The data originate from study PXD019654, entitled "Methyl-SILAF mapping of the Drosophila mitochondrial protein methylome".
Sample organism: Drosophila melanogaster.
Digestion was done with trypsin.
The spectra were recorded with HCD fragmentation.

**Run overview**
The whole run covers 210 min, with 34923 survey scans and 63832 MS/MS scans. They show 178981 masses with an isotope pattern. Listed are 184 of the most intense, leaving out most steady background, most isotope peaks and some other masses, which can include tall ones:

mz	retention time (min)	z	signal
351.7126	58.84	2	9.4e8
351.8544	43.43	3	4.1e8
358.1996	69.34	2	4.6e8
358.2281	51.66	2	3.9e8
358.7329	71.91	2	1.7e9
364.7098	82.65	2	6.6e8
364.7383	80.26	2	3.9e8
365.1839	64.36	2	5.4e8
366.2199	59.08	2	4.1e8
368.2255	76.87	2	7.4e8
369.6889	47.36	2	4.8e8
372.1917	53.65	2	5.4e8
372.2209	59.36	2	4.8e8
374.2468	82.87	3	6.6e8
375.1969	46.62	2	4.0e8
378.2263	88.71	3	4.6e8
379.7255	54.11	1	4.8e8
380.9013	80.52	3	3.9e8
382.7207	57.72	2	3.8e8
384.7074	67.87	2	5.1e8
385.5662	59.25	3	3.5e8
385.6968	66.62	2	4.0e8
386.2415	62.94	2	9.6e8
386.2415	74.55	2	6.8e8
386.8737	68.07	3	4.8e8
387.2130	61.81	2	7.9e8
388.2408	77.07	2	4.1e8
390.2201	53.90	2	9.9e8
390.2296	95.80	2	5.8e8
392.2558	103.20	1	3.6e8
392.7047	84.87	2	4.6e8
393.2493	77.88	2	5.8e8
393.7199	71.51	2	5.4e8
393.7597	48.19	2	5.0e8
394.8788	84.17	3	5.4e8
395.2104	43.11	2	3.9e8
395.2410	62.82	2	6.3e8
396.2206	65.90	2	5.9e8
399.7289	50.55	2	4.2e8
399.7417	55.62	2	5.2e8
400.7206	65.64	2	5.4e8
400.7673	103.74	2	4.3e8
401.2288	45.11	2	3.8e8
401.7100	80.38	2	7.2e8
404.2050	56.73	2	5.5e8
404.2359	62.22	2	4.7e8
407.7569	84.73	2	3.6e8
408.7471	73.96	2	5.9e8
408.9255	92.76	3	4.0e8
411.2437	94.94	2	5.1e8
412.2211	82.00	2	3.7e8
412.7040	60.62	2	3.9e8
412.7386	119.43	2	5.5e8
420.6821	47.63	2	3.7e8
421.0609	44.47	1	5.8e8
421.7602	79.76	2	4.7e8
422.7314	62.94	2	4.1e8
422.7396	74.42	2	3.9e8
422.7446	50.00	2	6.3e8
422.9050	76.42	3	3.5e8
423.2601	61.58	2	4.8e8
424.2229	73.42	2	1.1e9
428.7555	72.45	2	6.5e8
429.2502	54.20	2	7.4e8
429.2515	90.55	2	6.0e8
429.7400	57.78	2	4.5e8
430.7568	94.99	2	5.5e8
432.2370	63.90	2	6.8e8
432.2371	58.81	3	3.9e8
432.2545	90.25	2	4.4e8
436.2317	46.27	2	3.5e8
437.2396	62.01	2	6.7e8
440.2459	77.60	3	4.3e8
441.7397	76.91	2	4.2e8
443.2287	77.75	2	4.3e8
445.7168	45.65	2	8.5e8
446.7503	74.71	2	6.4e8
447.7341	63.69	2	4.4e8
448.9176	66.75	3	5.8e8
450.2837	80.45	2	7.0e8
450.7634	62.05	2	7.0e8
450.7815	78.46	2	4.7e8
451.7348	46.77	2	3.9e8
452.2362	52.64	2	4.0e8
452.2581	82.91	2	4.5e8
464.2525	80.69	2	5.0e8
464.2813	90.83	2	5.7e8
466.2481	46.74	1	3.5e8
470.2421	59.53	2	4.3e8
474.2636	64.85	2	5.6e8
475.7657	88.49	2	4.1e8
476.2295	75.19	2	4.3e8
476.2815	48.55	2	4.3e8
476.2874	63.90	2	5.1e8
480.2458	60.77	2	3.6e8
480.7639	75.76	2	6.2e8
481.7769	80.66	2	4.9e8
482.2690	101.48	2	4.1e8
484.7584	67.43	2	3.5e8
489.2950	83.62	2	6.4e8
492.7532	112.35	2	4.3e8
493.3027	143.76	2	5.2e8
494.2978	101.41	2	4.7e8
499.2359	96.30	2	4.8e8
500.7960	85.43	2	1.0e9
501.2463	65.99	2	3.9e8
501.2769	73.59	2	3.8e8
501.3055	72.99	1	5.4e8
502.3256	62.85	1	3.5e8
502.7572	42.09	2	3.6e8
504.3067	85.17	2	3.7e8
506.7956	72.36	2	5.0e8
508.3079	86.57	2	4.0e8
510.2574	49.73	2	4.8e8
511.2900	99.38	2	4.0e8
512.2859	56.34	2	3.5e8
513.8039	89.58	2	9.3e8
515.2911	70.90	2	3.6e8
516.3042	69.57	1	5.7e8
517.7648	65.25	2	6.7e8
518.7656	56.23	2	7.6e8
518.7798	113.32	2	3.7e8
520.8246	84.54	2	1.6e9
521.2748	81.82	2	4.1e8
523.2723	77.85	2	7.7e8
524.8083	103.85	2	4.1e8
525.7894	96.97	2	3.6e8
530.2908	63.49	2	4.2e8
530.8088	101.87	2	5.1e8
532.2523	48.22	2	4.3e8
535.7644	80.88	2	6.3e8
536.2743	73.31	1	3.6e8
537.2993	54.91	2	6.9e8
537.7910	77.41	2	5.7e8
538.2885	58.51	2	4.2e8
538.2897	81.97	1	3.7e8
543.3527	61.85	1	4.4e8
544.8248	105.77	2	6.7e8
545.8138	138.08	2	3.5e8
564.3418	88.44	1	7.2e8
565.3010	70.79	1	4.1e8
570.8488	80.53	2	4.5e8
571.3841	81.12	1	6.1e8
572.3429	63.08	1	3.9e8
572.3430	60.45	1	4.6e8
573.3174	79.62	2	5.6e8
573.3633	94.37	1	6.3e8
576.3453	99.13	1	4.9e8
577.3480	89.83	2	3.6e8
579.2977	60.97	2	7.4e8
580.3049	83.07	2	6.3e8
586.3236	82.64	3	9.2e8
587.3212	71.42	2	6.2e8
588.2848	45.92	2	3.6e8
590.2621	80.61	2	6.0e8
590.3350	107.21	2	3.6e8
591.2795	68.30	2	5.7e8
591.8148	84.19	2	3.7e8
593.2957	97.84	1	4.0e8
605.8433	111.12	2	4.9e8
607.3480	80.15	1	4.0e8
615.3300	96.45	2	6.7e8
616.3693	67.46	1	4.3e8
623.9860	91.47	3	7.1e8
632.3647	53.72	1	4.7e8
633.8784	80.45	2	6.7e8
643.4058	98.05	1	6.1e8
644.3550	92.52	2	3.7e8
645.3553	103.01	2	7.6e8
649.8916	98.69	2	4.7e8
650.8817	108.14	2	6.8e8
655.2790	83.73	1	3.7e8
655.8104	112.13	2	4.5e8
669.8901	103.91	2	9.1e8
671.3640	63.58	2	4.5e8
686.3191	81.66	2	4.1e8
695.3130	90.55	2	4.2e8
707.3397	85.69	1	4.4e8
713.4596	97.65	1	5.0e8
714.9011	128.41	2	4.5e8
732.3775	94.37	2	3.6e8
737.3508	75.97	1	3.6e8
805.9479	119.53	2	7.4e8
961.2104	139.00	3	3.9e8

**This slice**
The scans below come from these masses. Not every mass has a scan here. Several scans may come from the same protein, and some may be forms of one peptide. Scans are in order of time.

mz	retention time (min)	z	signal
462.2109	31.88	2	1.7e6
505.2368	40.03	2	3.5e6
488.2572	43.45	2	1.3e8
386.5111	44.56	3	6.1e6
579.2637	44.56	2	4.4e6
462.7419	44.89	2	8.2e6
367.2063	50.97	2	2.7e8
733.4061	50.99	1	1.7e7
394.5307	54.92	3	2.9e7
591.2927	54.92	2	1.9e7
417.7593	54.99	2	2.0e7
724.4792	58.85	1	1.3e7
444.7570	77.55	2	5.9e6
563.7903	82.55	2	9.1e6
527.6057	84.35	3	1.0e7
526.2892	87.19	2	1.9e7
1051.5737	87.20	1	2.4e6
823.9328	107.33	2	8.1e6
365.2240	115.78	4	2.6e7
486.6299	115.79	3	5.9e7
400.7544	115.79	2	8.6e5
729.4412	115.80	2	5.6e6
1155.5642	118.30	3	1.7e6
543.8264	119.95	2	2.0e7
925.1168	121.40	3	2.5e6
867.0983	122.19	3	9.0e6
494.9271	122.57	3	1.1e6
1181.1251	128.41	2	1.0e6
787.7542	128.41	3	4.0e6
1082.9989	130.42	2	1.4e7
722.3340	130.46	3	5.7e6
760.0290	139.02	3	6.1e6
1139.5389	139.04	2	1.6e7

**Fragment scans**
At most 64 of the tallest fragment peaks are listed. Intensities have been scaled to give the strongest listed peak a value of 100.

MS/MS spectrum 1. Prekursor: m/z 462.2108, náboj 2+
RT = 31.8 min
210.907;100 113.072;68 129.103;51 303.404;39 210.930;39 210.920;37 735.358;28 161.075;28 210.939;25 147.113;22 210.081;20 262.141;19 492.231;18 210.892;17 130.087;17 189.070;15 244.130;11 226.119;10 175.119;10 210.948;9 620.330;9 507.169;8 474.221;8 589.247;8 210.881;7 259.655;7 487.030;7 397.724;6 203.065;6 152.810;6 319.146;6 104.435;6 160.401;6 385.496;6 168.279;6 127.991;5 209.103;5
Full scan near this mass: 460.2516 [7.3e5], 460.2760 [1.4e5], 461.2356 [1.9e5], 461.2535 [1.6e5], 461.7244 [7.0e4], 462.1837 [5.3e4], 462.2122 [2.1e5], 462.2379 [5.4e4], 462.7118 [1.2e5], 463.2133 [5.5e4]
Ions assigned: y1 +K at 147.113; y2 +D at 262.141; y4 +TE at 492.231; y5 +K at 620.330; y6 +D at 735.358; b2 +GM at 189.070; y1-H2O at 129.103; y1-NH3 at 130.087; y2-H2O at 244.130; y4-H2O at 474.221; a2 at 161.075
Putative peptide: GMDKTEDK
Conf.: 99%
Source protein: Heat shock 70 kDa protein cognate 5 (Hsc70-5, P29845)

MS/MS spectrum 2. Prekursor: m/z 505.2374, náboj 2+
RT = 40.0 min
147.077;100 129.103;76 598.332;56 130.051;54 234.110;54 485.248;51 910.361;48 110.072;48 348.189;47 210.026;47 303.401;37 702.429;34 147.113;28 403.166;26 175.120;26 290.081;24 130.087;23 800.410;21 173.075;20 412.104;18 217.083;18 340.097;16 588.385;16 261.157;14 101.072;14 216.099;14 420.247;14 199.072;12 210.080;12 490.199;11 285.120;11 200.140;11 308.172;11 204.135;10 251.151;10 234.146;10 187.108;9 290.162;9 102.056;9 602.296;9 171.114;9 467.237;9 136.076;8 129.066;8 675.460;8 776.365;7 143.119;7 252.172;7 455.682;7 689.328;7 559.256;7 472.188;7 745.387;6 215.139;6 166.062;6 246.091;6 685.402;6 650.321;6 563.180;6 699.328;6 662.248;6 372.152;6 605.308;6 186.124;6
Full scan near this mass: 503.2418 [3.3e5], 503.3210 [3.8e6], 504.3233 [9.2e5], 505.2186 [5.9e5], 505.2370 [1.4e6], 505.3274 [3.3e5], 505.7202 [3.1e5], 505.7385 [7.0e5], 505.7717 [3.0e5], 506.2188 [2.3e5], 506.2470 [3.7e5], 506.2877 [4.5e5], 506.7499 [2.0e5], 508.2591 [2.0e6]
Ions assigned: y1 +Q at 147.077; y2 +S at 234.110; b2 +AK at 200.140; b5 +C(+57.02)EL at 602.296; b6 +S at 689.328; b7 +S at 776.365; y1-H2O at 129.066; y1-NH3 at 130.051; y2-H2O at 216.099; y2-NH3 at 217.083; b4-NH3 at 472.188; int(C(+57.02)EL) at 403.166; int(C(+57.02)ELS) at 490.199; Imm-Q at 101.072; Imm-E at 102.056
Putative peptide: AKC(+57.02)ELSSSQ
Conf.: 98%
Source protein: Heat shock 70 kDa protein cognate 5 (Hsc70-5, P29845)

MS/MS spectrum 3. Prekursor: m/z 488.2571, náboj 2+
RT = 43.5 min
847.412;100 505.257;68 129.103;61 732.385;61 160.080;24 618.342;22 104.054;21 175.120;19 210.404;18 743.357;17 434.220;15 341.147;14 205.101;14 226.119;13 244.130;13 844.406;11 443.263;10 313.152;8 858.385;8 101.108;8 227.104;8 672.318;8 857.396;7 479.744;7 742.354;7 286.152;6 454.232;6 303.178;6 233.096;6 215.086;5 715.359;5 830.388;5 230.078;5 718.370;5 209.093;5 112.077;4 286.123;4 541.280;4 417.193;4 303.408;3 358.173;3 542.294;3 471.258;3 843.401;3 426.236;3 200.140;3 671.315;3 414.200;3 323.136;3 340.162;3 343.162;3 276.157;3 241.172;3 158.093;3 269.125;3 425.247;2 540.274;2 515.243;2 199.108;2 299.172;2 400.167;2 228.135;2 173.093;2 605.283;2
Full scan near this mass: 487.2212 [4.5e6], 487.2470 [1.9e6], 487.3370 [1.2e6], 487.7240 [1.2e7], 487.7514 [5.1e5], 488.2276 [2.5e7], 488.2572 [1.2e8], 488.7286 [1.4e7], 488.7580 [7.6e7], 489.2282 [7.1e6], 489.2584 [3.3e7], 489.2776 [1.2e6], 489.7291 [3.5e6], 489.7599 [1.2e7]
Ions assigned: y1 +R at 175.120; y2 +Q at 303.178; y3 +M at 434.220; y4 +A at 505.257; y5 +I at 618.342; y6 +N at 732.385; y7 +D at 847.412; b2 +KD at 244.130; b3 +N at 358.173; b4 +I at 471.258; b5 +A at 542.294; y1-NH3 at 158.093; y2-NH3 at 286.152; y3-NH3 at 417.193; y6-NH3 at 715.359; y7-NH3 at 830.388; b2-H2O at 226.119; b2-NH3 at 227.104; b3-H2O at 340.162; b3-NH3 at 341.147; b4-NH3 at 454.232; a1 at 101.108; a4 at 443.263; prec-NH3^2+ at 479.744; int(NI-CO) at 200.140; int(NI) at 228.135; int(DN) at 230.078; int(NIA) at 299.172; int(DNI) at 343.162; int(DNIA) at 414.200; Imm-M at 104.054
Putative peptide: KDNIAMQR
Conf.: 99%
Source protein: Heat shock 70 kDa protein cognate 5 (Hsc70-5, P29845)

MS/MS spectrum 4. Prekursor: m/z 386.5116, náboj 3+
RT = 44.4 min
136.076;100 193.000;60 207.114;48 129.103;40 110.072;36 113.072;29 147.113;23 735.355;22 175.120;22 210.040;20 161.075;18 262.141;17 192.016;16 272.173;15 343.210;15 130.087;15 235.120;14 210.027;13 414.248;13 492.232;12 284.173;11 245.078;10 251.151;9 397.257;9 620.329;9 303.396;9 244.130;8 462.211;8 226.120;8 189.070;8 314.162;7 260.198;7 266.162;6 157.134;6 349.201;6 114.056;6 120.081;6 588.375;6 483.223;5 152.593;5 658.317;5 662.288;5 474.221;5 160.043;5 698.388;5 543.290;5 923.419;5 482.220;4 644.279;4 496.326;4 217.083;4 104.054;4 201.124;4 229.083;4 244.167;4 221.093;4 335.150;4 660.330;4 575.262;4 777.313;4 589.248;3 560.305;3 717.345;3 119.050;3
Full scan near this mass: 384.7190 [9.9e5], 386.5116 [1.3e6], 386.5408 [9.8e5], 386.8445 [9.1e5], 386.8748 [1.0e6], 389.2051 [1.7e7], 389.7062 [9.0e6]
Relative to scan 1, this peptide measures about 234.11 Da heavier. Shared peaks include scan 1's y1, y2, y4, y5 and y6.
Ions assigned: y1 +K at 147.113; y2 +D at 262.141; y4 +TE at 492.232; y5 +K at 620.329; y6 +D at 735.355; y8 +GM at 923.419; y8^2+ at 462.211; y1-H2O at 129.103; y1-NH3 at 130.087; y2-H2O at 244.130; y4-H2O at 474.221; y6-H2O at 717.345; a2 at 207.114; Imm-M at 104.054; Imm-Y at 136.076
Putative peptide: AYGMDKTEDK
Conf.: 99%
Source protein: Heat shock 70 kDa protein cognate 5 (Hsc70-5, P29845)

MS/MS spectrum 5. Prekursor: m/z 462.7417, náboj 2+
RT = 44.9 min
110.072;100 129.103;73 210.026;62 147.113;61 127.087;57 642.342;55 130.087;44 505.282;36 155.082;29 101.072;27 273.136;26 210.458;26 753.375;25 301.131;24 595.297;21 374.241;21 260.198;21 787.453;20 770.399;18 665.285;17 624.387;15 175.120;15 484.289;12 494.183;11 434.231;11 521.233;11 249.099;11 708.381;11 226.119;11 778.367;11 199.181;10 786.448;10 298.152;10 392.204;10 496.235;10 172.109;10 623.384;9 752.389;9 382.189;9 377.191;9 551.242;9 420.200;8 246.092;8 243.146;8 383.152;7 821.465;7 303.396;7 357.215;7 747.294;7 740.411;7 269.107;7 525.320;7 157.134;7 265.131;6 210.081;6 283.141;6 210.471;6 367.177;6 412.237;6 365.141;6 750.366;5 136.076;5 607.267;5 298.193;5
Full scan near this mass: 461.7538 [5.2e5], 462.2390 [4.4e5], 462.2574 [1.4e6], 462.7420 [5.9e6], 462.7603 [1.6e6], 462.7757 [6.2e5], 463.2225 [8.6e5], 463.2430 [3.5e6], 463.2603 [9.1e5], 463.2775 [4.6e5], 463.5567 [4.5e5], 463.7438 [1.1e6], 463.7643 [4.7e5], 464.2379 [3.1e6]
Ions assigned: y1 +K at 147.113; y2 +L at 260.198; y3 +N at 374.241; y4 +M at 505.282; y5 +H at 642.342; y6 +Q at 770.399; y7^2+ +P at 434.231; b2 +GP at 155.082; b3 +Q at 283.141; b4 +H at 420.200; b5 +M at 551.242; b6 +N at 665.285; b7 +L at 778.367; y1-H2O at 129.103; y1-NH3 at 130.087; y3-NH3 at 357.215; y6-NH3 at 753.375; y6-NH3^2+ at 377.191; b3-H2O at 265.131; a2 at 127.087; a4 at 392.204; int(PQ) at 226.119; int(MN) at 246.092; int(HM) at 269.107; int(HMN) at 383.152; int(HMNL) at 496.235; Imm-Q at 101.072; Imm-H at 110.072
Putative peptide: GPQHMNLK
Conf.: 99%
Source protein: Heat shock 70 kDa protein cognate 5 (Hsc70-5, P29845)

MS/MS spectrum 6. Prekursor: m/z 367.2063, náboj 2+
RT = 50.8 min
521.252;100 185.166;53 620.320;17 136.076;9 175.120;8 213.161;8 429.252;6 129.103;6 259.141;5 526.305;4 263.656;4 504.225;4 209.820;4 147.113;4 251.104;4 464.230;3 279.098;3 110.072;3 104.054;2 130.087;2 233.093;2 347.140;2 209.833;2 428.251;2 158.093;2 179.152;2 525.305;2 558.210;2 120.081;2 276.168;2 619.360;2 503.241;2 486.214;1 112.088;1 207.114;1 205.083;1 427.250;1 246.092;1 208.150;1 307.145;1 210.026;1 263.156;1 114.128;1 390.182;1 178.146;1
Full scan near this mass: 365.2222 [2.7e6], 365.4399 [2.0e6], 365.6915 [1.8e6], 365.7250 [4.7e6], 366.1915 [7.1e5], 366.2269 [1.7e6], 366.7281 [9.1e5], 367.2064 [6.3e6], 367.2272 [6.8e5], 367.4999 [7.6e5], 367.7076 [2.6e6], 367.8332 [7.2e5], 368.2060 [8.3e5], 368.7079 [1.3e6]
Ions assigned: y1 +R at 175.120; y2 +T at 276.168; y4 +GM at 464.230; y5 +G at 521.252; y6 +V at 620.320; b2 +LV at 213.161; y1-NH3 at 158.093; y2-NH3 at 259.141; y3-NH3 at 390.182; y5-H2O at 503.241; y5-NH3 at 504.225; a2 at 185.166; int(GGM) at 246.092; int(GGMT) at 347.140; Imm-M at 104.054; Imm-R-NH3 at 112.088
Putative peptide: LVGGMTR
Conf.: 99%
Source protein: Heat shock 70 kDa protein cognate 5 (Hsc70-5, P29845)

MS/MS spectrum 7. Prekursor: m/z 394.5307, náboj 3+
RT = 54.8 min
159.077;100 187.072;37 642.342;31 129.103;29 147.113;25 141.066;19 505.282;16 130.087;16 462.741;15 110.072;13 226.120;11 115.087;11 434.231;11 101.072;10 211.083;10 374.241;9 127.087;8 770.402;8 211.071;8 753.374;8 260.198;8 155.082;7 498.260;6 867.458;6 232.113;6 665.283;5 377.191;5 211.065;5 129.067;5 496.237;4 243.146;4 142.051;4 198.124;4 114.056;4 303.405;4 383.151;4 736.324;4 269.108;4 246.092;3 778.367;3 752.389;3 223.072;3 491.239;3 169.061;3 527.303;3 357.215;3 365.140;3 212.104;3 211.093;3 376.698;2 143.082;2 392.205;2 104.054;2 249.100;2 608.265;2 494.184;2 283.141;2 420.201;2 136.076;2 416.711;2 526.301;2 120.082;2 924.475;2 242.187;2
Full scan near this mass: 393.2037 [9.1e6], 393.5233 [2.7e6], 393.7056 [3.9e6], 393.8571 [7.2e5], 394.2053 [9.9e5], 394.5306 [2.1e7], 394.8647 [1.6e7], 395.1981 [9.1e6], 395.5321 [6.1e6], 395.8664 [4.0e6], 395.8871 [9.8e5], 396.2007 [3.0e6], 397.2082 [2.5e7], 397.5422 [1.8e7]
Compared with scan 5, this peptide measures about 257.10 Da heavier. Shared peaks include that scan's y1, y2, y3, y4, y5, y6 and y7^2+.
Ions assigned: y1 +K at 147.113; y2 +L at 260.198; y3 +N at 374.241; y4 +M at 505.282; y5 +H at 642.342; y6 +Q at 770.402; y7 +P at 867.458; y7^2+ at 434.231; y8 +G at 924.475; y8^2+ at 462.741; y9^2+ +A at 498.260; b2 +DA at 187.072; y1-H2O at 129.103; y1-NH3 at 130.087; y2-H2O at 242.187; y3-NH3 at 357.215; y6-NH3 at 753.374; y6-NH3^2+ at 377.191; b2-H2O at 169.061; a2 at 159.077; int(AA-CO) at 115.087; int(GP-CO) at 127.087; int(AG) at 129.067; int(AA) at 143.082; int(GP) at 155.082; int(PQ-CO) at 198.124; int(PQ) at 226.120; int(MN) at 246.092; int(HM) at 269.108; int(GPQ) at 283.141; int(HMN) at 383.151; int(GPQH) at 420.201; int(HMNL) at 496.237; int(PQHMN) at 608.265; Imm-Q at 101.072; Imm-M at 104.054; Imm-H at 110.072
Putative peptide: DAAGPQHMNLK
Conf.: 99%
Source protein: Heat shock 70 kDa protein cognate 5 (Hsc70-5, P29845)

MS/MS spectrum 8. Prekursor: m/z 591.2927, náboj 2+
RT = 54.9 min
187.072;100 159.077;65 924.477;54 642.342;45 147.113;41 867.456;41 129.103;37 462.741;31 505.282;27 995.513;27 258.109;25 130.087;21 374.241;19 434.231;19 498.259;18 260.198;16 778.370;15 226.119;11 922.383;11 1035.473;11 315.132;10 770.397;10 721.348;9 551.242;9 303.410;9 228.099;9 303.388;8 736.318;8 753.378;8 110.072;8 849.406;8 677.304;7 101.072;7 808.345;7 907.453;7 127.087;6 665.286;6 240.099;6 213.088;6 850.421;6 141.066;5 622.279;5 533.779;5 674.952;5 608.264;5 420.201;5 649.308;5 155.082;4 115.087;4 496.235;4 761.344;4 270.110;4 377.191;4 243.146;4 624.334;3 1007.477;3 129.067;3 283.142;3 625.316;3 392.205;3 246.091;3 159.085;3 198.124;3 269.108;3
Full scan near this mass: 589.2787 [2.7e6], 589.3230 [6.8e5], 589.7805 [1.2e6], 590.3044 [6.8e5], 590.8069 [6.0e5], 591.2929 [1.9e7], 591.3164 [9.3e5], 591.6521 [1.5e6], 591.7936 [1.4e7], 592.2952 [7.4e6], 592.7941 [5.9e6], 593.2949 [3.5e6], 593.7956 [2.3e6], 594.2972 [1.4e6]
The same neutral mass as scan 7, at another charge and at about the same time. Recurring here: that scan's y4, y5, y6, y7, y7^2+, y8, y8^2+ and y9^2+.
Ions assigned: y1 +K at 147.113; y2 +L at 260.198; y3 +N at 374.241; y4 +M at 505.282; y5 +H at 642.342; y6 +Q at 770.397; y7 +P at 867.456; y7^2+ at 434.231; y8 +G at 924.477; y8^2+ at 462.741; y9 +A at 995.513; y9^2+ at 498.259; y10^2+ +A at 533.779; b2 +DA at 187.072; b3 +A at 258.109; b4 +G at 315.132; b7 +PQH at 677.304; b8 +M at 808.345; b9 +N at 922.383; b10 +L at 1035.473; y1-H2O at 129.103; y1-NH3 at 130.087; y5-NH3 at 625.316; y6-NH3 at 753.378; y6-NH3^2+ at 377.191; y7-NH3 at 850.421; y8-NH3 at 907.453; b3-H2O at 240.099; a2 at 159.077; a7 at 649.308; a10 at 1007.477; int(GP-CO) at 127.087; int(AG) at 129.067; int(GP) at 155.082; int(PQ-CO) at 198.124; int(PQ) at 226.119; int(MN) at 246.091; int(HM) at 269.108; int(GPQ) at 283.142; int(GPQH) at 420.201; int(HMNL) at 496.235; int(PQHMN) at 608.264; int(PQHMNL) at 721.348; Imm-Q at 101.072; Imm-H at 110.072
Putative peptide: DAAGPQHMNLK
Conf.: 99%
Source protein: Heat shock 70 kDa protein cognate 5 (Hsc70-5, P29845)

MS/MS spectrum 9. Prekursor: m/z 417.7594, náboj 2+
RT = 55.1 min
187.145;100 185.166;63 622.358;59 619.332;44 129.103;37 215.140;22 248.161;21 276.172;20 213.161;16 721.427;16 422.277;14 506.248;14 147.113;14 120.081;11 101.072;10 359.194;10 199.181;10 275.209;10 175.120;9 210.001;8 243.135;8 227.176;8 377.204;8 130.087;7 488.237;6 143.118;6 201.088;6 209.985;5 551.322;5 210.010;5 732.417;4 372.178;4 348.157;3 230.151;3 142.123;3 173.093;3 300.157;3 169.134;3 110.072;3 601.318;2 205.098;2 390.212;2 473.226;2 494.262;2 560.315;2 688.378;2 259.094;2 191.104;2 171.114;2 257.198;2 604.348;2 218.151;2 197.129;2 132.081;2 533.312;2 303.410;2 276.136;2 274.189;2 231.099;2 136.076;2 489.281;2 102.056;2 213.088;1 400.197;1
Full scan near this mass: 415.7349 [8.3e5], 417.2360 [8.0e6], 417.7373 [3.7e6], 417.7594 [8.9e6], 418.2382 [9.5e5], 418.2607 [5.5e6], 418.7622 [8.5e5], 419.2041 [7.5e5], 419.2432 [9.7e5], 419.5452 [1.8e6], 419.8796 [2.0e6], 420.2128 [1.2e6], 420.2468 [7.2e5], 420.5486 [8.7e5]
Ions assigned: y1 +K at 147.113; y2 +K at 275.209; y3 +F at 422.277; y4 +E at 551.322; y5 +A at 622.358; y6 +V at 721.427; b2 +LV at 213.161; b5 +AEF at 560.315; y1-H2O at 129.103; y1-NH3 at 130.087; y2-H2O at 257.198; y4-H2O at 533.312; y5-H2O at 604.348; a2 at 185.166; int(VAE) at 300.157; int(AEF) at 348.157; Imm-E at 102.056; Imm-F at 120.081
Putative peptide: LVAEFKK
Conf.: 99%
Source protein: Heat shock 70 kDa protein cognate 5 (Hsc70-5, P29845)

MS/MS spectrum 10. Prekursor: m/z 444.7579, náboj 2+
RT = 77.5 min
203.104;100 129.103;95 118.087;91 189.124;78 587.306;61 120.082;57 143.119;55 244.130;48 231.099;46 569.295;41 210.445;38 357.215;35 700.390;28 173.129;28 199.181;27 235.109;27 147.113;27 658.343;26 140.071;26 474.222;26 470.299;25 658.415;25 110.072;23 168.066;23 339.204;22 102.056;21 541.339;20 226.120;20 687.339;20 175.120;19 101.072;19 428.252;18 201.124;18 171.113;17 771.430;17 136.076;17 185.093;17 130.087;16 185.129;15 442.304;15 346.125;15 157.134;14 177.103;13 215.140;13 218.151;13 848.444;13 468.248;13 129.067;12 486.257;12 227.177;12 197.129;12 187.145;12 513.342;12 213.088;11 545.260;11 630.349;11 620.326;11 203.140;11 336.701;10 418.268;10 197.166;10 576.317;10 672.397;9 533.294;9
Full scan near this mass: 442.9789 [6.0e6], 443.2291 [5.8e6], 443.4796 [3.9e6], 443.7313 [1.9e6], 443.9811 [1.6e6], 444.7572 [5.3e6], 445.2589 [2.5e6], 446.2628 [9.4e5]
Ions assigned: y1 +V at 118.087; y2 +A at 189.124; y6 at 658.415; b2 +TE at 231.099; b3 +D at 346.125; b4 +K at 474.222; b5 +I at 587.306; b6 +I at 700.390; b7 +A at 771.430; y2-H2O at 171.113; b2-H2O at 213.088; b5-H2O at 569.295; a2 at 203.104; a6 at 672.397; int(DKI) at 357.215; int(DKII) at 470.299; int(EDKI) at 486.257; Imm-E at 102.056
Putative peptide: TEDKIIAV
Conf.: 99%
Source protein: Heat shock 70 kDa protein cognate 5 (Hsc70-5, P29845)

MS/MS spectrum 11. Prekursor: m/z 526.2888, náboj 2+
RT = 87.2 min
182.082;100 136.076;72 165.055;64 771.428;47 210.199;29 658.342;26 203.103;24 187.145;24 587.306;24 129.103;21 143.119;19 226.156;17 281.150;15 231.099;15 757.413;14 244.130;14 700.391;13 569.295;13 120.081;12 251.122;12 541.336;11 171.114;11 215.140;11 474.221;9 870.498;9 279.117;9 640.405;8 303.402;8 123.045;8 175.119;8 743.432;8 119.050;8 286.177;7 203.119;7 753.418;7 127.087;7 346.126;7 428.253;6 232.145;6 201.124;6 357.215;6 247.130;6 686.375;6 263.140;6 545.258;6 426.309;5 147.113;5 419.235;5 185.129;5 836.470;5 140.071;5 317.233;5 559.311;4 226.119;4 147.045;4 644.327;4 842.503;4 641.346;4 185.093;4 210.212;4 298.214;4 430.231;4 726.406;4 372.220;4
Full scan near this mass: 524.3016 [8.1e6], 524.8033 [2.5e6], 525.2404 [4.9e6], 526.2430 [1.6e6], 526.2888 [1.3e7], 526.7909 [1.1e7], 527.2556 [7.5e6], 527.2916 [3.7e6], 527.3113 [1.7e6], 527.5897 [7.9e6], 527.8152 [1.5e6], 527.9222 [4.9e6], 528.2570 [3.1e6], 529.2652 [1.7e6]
Compared with scan 10, this peptide measures about 163.06 Da heavier. The peaks in common include that scan's b2, b3, b4, b5, b6 and b7. Shifted by that mass: scan 10's y1 to 281.150 (y2 here).
Ions assigned: y1 +Y at 182.082; y2 +V at 281.150; b2 +TE at 231.099; b3 +D at 346.126; b4 +K at 474.221; b5 +I at 587.306; b6 +I at 700.391; b7 +A at 771.428; b8 +V at 870.498; y2-H2O at 263.140; b5-H2O at 569.295; b7-H2O at 753.418; a2 at 203.103; a5 at 559.311; a7 at 743.432; a8 at 842.503; int(AV-CO) at 143.119; int(AV) at 171.114; int(IA) at 185.129; int(DK) at 244.130; int(IIA) at 298.214; int(DKI) at 357.215; int(KIIA) at 426.309; Imm-Y at 136.076
Putative peptide: TEDKIIAVY
Conf.: 99%
Source protein: Heat shock 70 kDa protein cognate 5 (Hsc70-5, P29845)

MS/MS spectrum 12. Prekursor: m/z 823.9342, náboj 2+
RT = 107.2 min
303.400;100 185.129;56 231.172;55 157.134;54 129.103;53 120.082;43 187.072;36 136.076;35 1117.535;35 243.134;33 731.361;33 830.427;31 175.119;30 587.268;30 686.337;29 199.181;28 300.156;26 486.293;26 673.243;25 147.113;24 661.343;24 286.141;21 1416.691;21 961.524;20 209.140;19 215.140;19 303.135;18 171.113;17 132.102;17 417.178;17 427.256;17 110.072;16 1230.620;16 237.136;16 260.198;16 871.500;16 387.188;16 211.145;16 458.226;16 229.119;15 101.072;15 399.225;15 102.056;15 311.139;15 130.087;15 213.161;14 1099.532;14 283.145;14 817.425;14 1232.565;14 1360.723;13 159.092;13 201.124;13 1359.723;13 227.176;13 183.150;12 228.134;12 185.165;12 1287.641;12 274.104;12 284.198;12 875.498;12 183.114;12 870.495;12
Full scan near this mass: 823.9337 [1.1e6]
Ions assigned: y1 +L at 132.102; y2 +V at 231.172; y9 at 961.524; b2 +AL at 185.129; b4 +SD at 387.188; b5 +A at 458.226; b6 +E at 587.268; b7 +V at 686.337; b11 at 1117.535; b12 +I at 1230.620; b13 +G at 1287.641; b14 +E at 1416.691; y2-H2O at 213.161; y4-H2O at 399.225; b11-H2O at 1099.532; a2 at 157.134; int(SDA) at 274.104; int(GEV) at 286.141; int(AEV) at 300.156; Imm-E at 102.056
Putative peptide: ALSDAEVSKSEIGEVL
Conf.: 99%
Source protein: Heat shock 70 kDa protein cognate 5 (Hsc70-5, P29845)

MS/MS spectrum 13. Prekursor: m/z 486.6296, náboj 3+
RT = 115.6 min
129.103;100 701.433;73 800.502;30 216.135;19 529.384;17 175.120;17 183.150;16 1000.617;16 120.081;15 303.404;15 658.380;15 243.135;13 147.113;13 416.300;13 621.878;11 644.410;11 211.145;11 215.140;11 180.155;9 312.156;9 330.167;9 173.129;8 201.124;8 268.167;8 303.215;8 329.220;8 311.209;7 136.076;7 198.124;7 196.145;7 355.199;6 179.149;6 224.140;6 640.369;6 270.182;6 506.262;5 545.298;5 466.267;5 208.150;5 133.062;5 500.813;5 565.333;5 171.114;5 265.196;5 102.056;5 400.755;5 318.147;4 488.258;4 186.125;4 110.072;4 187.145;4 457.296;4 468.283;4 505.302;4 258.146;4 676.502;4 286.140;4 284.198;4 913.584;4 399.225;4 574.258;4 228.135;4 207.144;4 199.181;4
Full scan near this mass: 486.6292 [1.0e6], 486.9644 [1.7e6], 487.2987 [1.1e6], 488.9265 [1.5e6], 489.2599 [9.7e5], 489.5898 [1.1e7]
Ions assigned: y1 +R at 175.120; y2 +K at 303.215; y3 +I at 416.300; y4 +L at 529.384; y4^2+ at 265.196; y5 +D at 644.410; y6 +G at 701.433; y7 +V at 800.502; y7^2+ at 400.755; y8 +L at 913.584; y8^2+ at 457.296; y9 +S at 1000.617; y9^2+ at 500.813; y10^2+ +E at 565.333; y11^2+ +L at 621.878; b2 +SK at 216.135; b3 +L at 329.220; b5 +ES at 545.298; b6 +L at 658.380; b2-H2O at 198.124; b3-H2O at 311.209; b6-H2O at 640.369; b8-NH3^2+ at 399.225; int(SL-CO) at 173.129; int(SL) at 201.124; int(LE-CO) at 215.140; int(LE) at 243.135; int(LVG) at 270.182; int(GDL) at 286.140; int(LES-H2O) at 312.156; int(LES) at 330.167; Imm-E at 102.056
Putative peptide: SKLESLVGDLIKR
Conf.: 99%
Source protein: Heat shock 70 kDa protein cognate 5 (Hsc70-5, P29845)

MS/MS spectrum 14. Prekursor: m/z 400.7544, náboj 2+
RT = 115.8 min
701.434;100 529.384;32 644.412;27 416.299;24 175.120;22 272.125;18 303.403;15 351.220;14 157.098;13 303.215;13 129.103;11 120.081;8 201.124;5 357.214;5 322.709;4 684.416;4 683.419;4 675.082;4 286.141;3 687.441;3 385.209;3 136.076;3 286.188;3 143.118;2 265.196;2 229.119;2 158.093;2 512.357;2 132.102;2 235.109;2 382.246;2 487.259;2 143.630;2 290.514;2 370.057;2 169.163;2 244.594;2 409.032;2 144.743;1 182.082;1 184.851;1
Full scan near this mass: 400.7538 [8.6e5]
Compared with scan 13, this peptide measures about 657.37 Da lighter. Shared peaks include scan 13's y1, y2, y3, y4, y4^2+, y5 and y6.
Ions assigned: y1 +R at 175.120; y2 +K at 303.215; y3 +I at 416.299; y4 +L at 529.384; y4^2+ at 265.196; y5 +D at 644.412; y5^2+ at 322.709; y6 +G at 701.434; y6^2+ at 351.220; b2 +VG at 157.098; b3 +D at 272.125; b4 +L at 385.209; y1-NH3 at 158.093; y2-NH3 at 286.188; y4-NH3 at 512.357; y6-H2O at 683.419; a2 at 129.103; a4 at 357.214; int(DL-CO) at 201.124; int(DL) at 229.119; int(GDL) at 286.141
Putative peptide: VGDLIKR
Conf.: 99%
Source protein: Heat shock 70 kDa protein cognate 5 (Hsc70-5, P29845)

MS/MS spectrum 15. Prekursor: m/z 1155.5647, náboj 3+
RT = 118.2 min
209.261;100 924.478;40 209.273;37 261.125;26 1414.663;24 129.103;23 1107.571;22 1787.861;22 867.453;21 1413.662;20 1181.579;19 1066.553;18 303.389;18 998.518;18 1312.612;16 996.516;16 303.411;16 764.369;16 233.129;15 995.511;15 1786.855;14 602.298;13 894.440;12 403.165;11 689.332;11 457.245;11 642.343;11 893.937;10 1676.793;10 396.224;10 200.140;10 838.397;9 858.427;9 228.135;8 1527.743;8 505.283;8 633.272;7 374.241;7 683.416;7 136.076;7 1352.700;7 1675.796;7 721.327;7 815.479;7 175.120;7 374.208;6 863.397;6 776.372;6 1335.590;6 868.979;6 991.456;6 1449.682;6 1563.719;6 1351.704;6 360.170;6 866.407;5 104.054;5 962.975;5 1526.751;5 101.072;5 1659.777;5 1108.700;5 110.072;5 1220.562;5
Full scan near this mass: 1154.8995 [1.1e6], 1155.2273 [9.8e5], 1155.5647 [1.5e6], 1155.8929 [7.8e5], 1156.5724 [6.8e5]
Ions assigned: y3 +NLK at 374.241; y4 +M at 505.283; y5 +H at 642.343; y7 +PQ at 867.453; y8 +G at 924.478; y9 +A at 995.511; y10 +A at 1066.553; y11 +D at 1181.579; y12 +M at 1312.612; y13 +T at 1413.662; y14 +L at 1526.751; y16 +PY at 1786.855; y16^2+ at 893.937; b2 +AK at 200.140; b3 +C(+57.02) at 360.170; b5 +EL at 602.298; b6 +S at 689.332; b7 +S at 776.372; b8 +S at 863.397; b9 +Q at 991.456; b11 +QT at 1220.562; b12 +D at 1335.590; b15 +INL at 1675.796; b15^2+ at 838.397; y1-H2O at 129.103; int(LPY) at 374.208; int(C(+57.02)EL) at 403.165; int(PYLTMD) at 721.327; Imm-Q at 101.072; Imm-M at 104.054; Imm-H at 110.072; Imm-Y at 136.076; y16^2+ M+1 at 894.440; y9 M+1 at 996.516; y13 M+1 at 1414.663; y14 M+1 at 1527.743; b15 M+1 at 1676.793; y16 M+1 at 1787.861
Putative peptide: AKC(+57.02)ELSSSQQTDINLPYLTMDAAGPQHMNLK picked at isotope +3
Conf.: 98%
Source protein: Heat shock 70 kDa protein cognate 5 (Hsc70-5, P29845)

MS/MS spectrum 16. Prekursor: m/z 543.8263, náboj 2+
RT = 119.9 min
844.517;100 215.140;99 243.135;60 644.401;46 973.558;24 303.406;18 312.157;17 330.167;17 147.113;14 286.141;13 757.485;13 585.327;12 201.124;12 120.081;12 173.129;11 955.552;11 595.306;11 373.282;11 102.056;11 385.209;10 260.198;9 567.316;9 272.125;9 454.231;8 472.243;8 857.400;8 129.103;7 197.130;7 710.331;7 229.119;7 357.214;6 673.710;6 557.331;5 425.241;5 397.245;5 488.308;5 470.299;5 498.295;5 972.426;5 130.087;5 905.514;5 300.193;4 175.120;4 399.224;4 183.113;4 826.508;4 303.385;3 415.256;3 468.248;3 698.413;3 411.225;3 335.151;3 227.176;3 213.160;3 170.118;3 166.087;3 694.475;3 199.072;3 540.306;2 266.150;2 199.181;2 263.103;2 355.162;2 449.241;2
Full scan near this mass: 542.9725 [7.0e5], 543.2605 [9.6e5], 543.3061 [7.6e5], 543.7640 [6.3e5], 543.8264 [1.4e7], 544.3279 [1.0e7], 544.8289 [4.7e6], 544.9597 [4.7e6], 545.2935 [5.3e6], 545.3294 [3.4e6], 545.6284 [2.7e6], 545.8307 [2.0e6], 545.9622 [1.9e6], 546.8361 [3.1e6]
Ions assigned: y1 +K at 147.113; y2 +I at 260.198; y3 +L at 373.282; y4 +D at 488.308; y6 +VG at 644.401; y7 +L at 757.485; y8 +S at 844.517; y9 +E at 973.558; b2 +LE at 243.135; b3 +S at 330.167; y1-H2O at 129.103; y1-NH3 at 130.087; y4-H2O at 470.299; y8-H2O at 826.508; y9-H2O at 955.552; b3-H2O at 312.157; b4-H2O at 425.241; a2 at 215.140; int(SL-CO) at 173.129; int(SL-H2O) at 183.113; int(LI-CO) at 199.181; int(SL) at 201.124; int(LV) at 213.160; int(LI) at 227.176; int(DL) at 229.119; int(VGD) at 272.125; int(GDL) at 286.141; int(SLV) at 300.193; int(SLVG) at 357.214; int(LVGD) at 385.209; int(GDLI) at 399.224; Imm-E at 102.056
Putative peptide: LESLVGDLIK
Conf.: 99%
Source protein: Heat shock 70 kDa protein cognate 5 (Hsc70-5, P29845)

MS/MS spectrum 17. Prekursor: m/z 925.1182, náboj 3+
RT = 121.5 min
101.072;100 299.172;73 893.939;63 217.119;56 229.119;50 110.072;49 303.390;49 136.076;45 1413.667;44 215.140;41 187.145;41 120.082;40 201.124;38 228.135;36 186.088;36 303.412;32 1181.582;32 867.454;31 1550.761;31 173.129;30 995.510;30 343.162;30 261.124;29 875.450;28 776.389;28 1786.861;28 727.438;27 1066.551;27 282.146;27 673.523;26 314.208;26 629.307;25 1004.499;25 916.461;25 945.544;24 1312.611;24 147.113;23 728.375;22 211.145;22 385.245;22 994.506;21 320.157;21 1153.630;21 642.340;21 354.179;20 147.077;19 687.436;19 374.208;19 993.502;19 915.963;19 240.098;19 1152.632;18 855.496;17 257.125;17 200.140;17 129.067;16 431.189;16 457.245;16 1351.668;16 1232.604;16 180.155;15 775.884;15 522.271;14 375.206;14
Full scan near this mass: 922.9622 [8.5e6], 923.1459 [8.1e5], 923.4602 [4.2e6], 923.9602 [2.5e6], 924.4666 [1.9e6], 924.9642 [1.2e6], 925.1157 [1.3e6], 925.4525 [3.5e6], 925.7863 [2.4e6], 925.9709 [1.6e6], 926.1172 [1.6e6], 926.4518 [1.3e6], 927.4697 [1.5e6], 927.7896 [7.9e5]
Against scan 8, this peptide measures about 1591.76 Da heavier. Shared peaks include that scan's y1, y5, y7 and y9.
Ions assigned: y1 +K at 147.113; y5 at 642.340; y7 +PQ at 867.454; y9 +AG at 995.510; y10 +A at 1066.551; y11 +D at 1181.582; y12 +M at 1312.611; y13 +T at 1413.667; y16 +PYL at 1786.861; y16^2+ at 893.939; b4 at 431.189; a2 at 147.077; int(DIN) at 343.162; int(AGPQ) at 354.179; int(LPY) at 374.208; Imm-Q at 101.072; Imm-H at 110.072; Imm-Y at 136.076
Putative peptide: SSQQTDINLPYLTMDAAGPQHMNLK
Conf.: 90%
Source protein: Heat shock 70 kDa protein cognate 5 (Hsc70-5, P29845)

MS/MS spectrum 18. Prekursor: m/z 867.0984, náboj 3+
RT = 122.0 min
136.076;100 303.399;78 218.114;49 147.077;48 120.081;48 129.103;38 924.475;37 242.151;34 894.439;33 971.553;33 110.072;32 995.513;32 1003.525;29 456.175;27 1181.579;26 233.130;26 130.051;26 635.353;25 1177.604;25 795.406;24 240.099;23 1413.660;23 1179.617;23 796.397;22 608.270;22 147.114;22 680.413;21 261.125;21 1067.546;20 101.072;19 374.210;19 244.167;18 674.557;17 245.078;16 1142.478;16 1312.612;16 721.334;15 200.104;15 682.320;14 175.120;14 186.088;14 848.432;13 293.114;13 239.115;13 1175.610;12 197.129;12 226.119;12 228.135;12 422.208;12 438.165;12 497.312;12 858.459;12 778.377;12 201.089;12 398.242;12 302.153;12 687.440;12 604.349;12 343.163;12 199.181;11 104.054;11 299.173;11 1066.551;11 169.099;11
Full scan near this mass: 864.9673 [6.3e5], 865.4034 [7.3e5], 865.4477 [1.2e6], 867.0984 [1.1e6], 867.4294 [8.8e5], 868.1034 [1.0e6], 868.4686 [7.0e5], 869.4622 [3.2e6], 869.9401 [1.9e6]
Against scan 17, this peptide measures about 174.06 Da lighter. Recurring here: that scan's y1, y9, y10, y11, y12 and y13.
Ions assigned: y1 +K at 147.114; y8 at 924.475; y9 +A at 995.513; y10 +A at 1066.551; y11 +D at 1181.579; y12 +M at 1312.612; y13 +T at 1413.660; y1-H2O at 129.103; b2-H2O at 239.115; b2-NH3 at 240.099; b4-NH3 at 456.175; b6-H2O at 682.320; b7-H2O at 795.406; a1 at 101.072; int(AAG) at 200.104; int(AGP) at 226.119; int(DIN) at 343.163; int(LPY) at 374.210; Imm-M at 104.054; Imm-H at 110.072; Imm-Y at 136.076
Putative peptide: QQTDINLPYLTMDAAGPQHMNLK
Conf.: 90%
Source protein: Heat shock 70 kDa protein cognate 5 (Hsc70-5, P29845)

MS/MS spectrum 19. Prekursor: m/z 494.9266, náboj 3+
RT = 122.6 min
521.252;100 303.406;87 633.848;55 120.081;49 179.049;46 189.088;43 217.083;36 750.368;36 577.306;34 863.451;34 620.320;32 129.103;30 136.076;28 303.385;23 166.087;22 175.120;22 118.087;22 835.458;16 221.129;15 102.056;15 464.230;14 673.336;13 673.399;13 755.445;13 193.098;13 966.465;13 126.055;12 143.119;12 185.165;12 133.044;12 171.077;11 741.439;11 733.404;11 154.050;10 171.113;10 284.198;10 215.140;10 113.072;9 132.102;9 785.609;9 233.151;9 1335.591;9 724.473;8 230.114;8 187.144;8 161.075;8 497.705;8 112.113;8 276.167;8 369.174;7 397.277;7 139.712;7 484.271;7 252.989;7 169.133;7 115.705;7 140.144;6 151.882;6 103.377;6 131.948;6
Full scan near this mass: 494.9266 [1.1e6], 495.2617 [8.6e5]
Against scan 6, this peptide measures about 749.36 Da heavier. Recurring here: that scan's y1, y2, y4, y5 and y6.
Ions assigned: y1 +R at 175.120; y2 +T at 276.167; y4 +GM at 464.230; y5 +G at 521.252; y6 +V at 620.320; y7 +L at 733.404; y11^2+ at 577.306; y12^2+ +I at 633.848; b2 +SE at 217.083; b7 at 750.368; b8 +L at 863.451; b4-H2O at 369.174; a2 at 189.088; a8 at 835.458; Imm-E at 102.056
Putative peptide: SEIGEVLLVGGMTR with a sodium ion in place of a proton (+21.982 Da) (unlocalised)
Conf.: 90%
Source protein: Heat shock 70 kDa protein cognate 5 (Hsc70-5, P29845)

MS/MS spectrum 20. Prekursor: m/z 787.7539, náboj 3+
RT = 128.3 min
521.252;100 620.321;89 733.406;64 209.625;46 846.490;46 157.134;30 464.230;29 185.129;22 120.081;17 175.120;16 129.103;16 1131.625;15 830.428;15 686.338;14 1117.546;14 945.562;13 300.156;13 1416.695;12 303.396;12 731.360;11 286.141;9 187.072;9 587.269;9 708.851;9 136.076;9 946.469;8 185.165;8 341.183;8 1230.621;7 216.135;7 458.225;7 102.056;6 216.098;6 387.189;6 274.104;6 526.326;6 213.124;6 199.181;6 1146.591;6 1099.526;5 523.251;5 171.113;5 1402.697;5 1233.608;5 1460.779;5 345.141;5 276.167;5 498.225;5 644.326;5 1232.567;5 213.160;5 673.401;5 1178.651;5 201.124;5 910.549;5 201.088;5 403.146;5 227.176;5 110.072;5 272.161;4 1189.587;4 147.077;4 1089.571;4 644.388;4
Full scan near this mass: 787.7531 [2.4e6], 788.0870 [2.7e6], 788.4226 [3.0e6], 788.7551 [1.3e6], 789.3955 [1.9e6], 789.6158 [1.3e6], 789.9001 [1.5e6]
Compared with scan 12, the neutral mass is about 714.39 Da heavier. The peaks in common include that scan's b2, b4, b5, b6, b7, b11, b12 and b14. Shifted by that mass: scan 12's y1 to 846.490 (y8 here), y2 to 945.562 (y9 here).
Ions assigned: y1 +R at 175.120; y2 +T at 276.167; y4 +GM at 464.230; y5 +G at 521.252; y6 +V at 620.321; y7 +L at 733.406; y8 +L at 846.490; y9 +V at 945.562; y11 +GE at 1131.625; y14 +SEI at 1460.779; b2 +AL at 185.129; b3 +S at 272.161; b4 +D at 387.189; b5 +A at 458.225; b6 +E at 587.269; b7 +V at 686.338; b11 at 1117.546; b12 +I at 1230.621; b13^2+ +G at 644.326; b14 +E at 1416.695; b14^2+ at 708.851; b11-H2O at 1099.526; a2 at 157.134; int(IG) at 171.113; int(VL-CO) at 185.165; int(DA) at 187.072; int(LL-CO) at 199.181; int(AE) at 201.088; int(LS) at 201.124; int(VL) at 213.160; int(SK) at 216.135; int(LL) at 227.176; int(SDA) at 274.104; int(GEV) at 286.141; int(AEV) at 300.156; int(SDAE) at 403.146; Imm-E at 102.056
Putative peptide: ALSDAEVSKSEIGEVLLVGGMTR
Conf.: 99%
Source protein: Heat shock 70 kDa protein cognate 5 (Hsc70-5, P29845)

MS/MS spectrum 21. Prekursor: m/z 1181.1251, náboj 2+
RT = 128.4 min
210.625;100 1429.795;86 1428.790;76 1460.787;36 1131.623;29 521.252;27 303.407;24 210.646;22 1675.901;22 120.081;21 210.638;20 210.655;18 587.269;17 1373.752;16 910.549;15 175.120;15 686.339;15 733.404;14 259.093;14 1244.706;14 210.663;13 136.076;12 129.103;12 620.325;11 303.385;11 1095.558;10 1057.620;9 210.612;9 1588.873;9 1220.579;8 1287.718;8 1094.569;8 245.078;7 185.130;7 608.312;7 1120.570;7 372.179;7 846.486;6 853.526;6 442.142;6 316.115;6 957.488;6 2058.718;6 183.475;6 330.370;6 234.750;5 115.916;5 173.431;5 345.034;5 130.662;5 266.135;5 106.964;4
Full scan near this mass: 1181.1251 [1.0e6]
Same neutral mass as scan 20, in a different charge state and at about the same time. The peaks in common include scan 20's b7, y1, y5, y6, y7, y8, y11 and y14.
Ions assigned: y1 +R at 175.120; y5 at 521.252; y6 +V at 620.325; y7 +L at 733.404; y8 +L at 846.486; y11 +GEV at 1131.623; y12 +I at 1244.706; y13 +E at 1373.752; y14 +S at 1460.787; y15 +K at 1588.873; y16 +S at 1675.901; b2 +AL at 185.130; b6 at 587.269; b7 +V at 686.339; int(DAE) at 316.115
Putative peptide: ALSDAEVSKSEIGEVLLVGGMTR
Conf.: 99%
Source protein: Heat shock 70 kDa protein cognate 5 (Hsc70-5, P29845)

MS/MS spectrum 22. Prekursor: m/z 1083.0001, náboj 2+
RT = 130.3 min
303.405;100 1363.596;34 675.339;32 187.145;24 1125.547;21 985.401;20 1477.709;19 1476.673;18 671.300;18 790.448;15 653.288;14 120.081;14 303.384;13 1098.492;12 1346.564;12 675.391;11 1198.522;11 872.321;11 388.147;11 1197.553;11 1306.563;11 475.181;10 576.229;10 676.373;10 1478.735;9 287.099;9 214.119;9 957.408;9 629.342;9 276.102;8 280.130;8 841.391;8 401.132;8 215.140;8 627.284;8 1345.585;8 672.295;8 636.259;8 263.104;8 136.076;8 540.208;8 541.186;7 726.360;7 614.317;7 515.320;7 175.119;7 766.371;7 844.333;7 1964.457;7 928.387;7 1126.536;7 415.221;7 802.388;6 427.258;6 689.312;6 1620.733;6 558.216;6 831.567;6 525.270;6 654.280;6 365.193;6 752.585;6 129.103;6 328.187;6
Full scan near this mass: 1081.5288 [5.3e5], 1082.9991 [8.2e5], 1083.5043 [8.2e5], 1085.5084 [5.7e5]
Ions assigned: y2 +NF at 280.130; y5 +HIV at 629.342; y11 at 1306.563; y12 +G at 1363.596; y13 +L at 1476.673; b5 at 475.181; b6 +T at 576.229; b7 +L at 689.312; b8 +L at 802.388; y2-NH3 at 263.104; y6-NH3 at 726.360; y12-H2O at 1345.585; y12-NH3 at 1346.564; b6-H2O at 558.216; b7-H2O at 671.300; b7-NH3 at 672.295; int(NGD) at 287.099; int(NHI) at 365.193; int(TNGD) at 388.147; Imm-F at 120.081
Putative peptide: STNGDTLLGGEDFDNHIVNF
Conf.: 90%
Source protein: Heat shock 70 kDa protein cognate 5 (Hsc70-5, P29845)

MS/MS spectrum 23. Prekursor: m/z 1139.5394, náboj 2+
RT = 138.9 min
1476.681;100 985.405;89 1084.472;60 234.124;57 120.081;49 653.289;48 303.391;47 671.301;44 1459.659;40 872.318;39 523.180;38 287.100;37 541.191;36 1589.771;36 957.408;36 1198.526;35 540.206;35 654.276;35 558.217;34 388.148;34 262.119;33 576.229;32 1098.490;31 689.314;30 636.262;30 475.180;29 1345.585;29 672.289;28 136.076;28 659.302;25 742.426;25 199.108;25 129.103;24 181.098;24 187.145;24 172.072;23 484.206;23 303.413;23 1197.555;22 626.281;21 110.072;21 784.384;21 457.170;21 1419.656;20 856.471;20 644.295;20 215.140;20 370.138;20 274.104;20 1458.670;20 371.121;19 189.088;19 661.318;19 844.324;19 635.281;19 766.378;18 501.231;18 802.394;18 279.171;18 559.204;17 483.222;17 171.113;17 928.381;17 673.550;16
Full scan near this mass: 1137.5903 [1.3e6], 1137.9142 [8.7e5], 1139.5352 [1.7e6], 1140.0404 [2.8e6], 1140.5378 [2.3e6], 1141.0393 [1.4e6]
Relative to scan 22, the neutral mass is about 113.08 Da heavier. Recurring here: that scan's b5, b6, b7 and b8. Shifted by that mass: that scan's y5 to 742.426 (y6 here), y11 to 1419.656 (y12 here), y12 to 1476.681 (y13 here), y13 to 1589.771 (y14 here).
Ions assigned: y2 +FL at 279.171; y6 at 742.426; y7 +N at 856.471; y12 at 1419.656; y13 +G at 1476.681; y14 +L at 1589.771; b2 +ST at 189.088; b5 +NGD at 475.180; b6 +T at 576.229; b7 +L at 689.314; b8 +L at 802.394; y13-H2O at 1458.670; y13-NH3 at 1459.659; b5-H2O at 457.170; b6-H2O at 558.217; b6-NH3 at 559.204; b7-H2O at 671.301; b7-NH3 at 672.289; b8-H2O at 784.384; a7 at 661.318; int(GDT) at 274.104; int(NGD) at 287.100; int(TNGD) at 388.148; Imm-H at 110.072; Imm-F at 120.081
Putative peptide: STNGDTLLGGEDFDNHIVNFL
Conf.: 90%
Source protein: Heat shock 70 kDa protein cognate 5 (Hsc70-5, P29845)

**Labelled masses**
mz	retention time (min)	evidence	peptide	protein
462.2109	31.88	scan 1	GMDKTEDK	Hsc70-5
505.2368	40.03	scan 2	AKC(+57.02)ELSSSQ	Hsc70-5
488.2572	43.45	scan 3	KDNIAMQR	Hsc70-5
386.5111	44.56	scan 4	AYGMDKTEDK	Hsc70-5
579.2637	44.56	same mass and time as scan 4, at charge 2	AYGMDKTEDK	Hsc70-5
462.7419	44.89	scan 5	GPQHMNLK	Hsc70-5
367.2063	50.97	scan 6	LVGGMTR	Hsc70-5
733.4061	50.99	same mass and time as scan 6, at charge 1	LVGGMTR	Hsc70-5
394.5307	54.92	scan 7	DAAGPQHMNLK	Hsc70-5
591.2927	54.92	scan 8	DAAGPQHMNLK	Hsc70-5
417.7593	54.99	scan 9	LVAEFKK	Hsc70-5
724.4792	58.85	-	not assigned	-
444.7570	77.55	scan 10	TEDKIIAV	Hsc70-5
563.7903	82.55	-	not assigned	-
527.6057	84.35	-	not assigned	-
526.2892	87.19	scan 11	TEDKIIAVY	Hsc70-5
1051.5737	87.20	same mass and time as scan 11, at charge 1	TEDKIIAVY	Hsc70-5
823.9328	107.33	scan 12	ALSDAEVSKSEIGEVL	Hsc70-5
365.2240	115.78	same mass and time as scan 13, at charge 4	SKLESLVGDLIKR	Hsc70-5
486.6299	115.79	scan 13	SKLESLVGDLIKR	Hsc70-5
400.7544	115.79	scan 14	VGDLIKR	Hsc70-5
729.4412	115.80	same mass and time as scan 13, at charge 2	SKLESLVGDLIKR	Hsc70-5
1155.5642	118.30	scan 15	AKC(+57.02)ELSSSQQTDINLPYLTMDAAGPQHMNLK picked at isotope +3	Hsc70-5
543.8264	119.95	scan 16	LESLVGDLIK	Hsc70-5
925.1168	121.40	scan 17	SSQQTDINLPYLTMDAAGPQHMNLK	Hsc70-5
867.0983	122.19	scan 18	QQTDINLPYLTMDAAGPQHMNLK	Hsc70-5
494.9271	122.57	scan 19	SEIGEVLLVGGMTR and a sodium ion in place of a proton (+21.982 Da), position not fixed by the fragments	Hsc70-5
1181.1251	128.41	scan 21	ALSDAEVSKSEIGEVLLVGGMTR	Hsc70-5
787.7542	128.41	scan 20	ALSDAEVSKSEIGEVLLVGGMTR	Hsc70-5
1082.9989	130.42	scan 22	STNGDTLLGGEDFDNHIVNF	Hsc70-5
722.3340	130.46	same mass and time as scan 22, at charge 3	STNGDTLLGGEDFDNHIVNF	Hsc70-5
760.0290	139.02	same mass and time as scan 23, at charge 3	STNGDTLLGGEDFDNHIVNFL	Hsc70-5
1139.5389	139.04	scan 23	STNGDTLLGGEDFDNHIVNFL	Hsc70-5

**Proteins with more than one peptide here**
- Scans 1, 2, 3, 4, 5, 6, 7, 8, 9, 10, 11, 12, 13, 14, 15, 16, 17, 18, 19, 20, 21, 22 and 23: 21 peptides of Heat shock 70 kDa protein cognate 5 (Hsc70-5, P29845). These scans cover residues 229-243, 266-292, 300-307, 315-345, 349-361 and 369-391 of its 686 residues.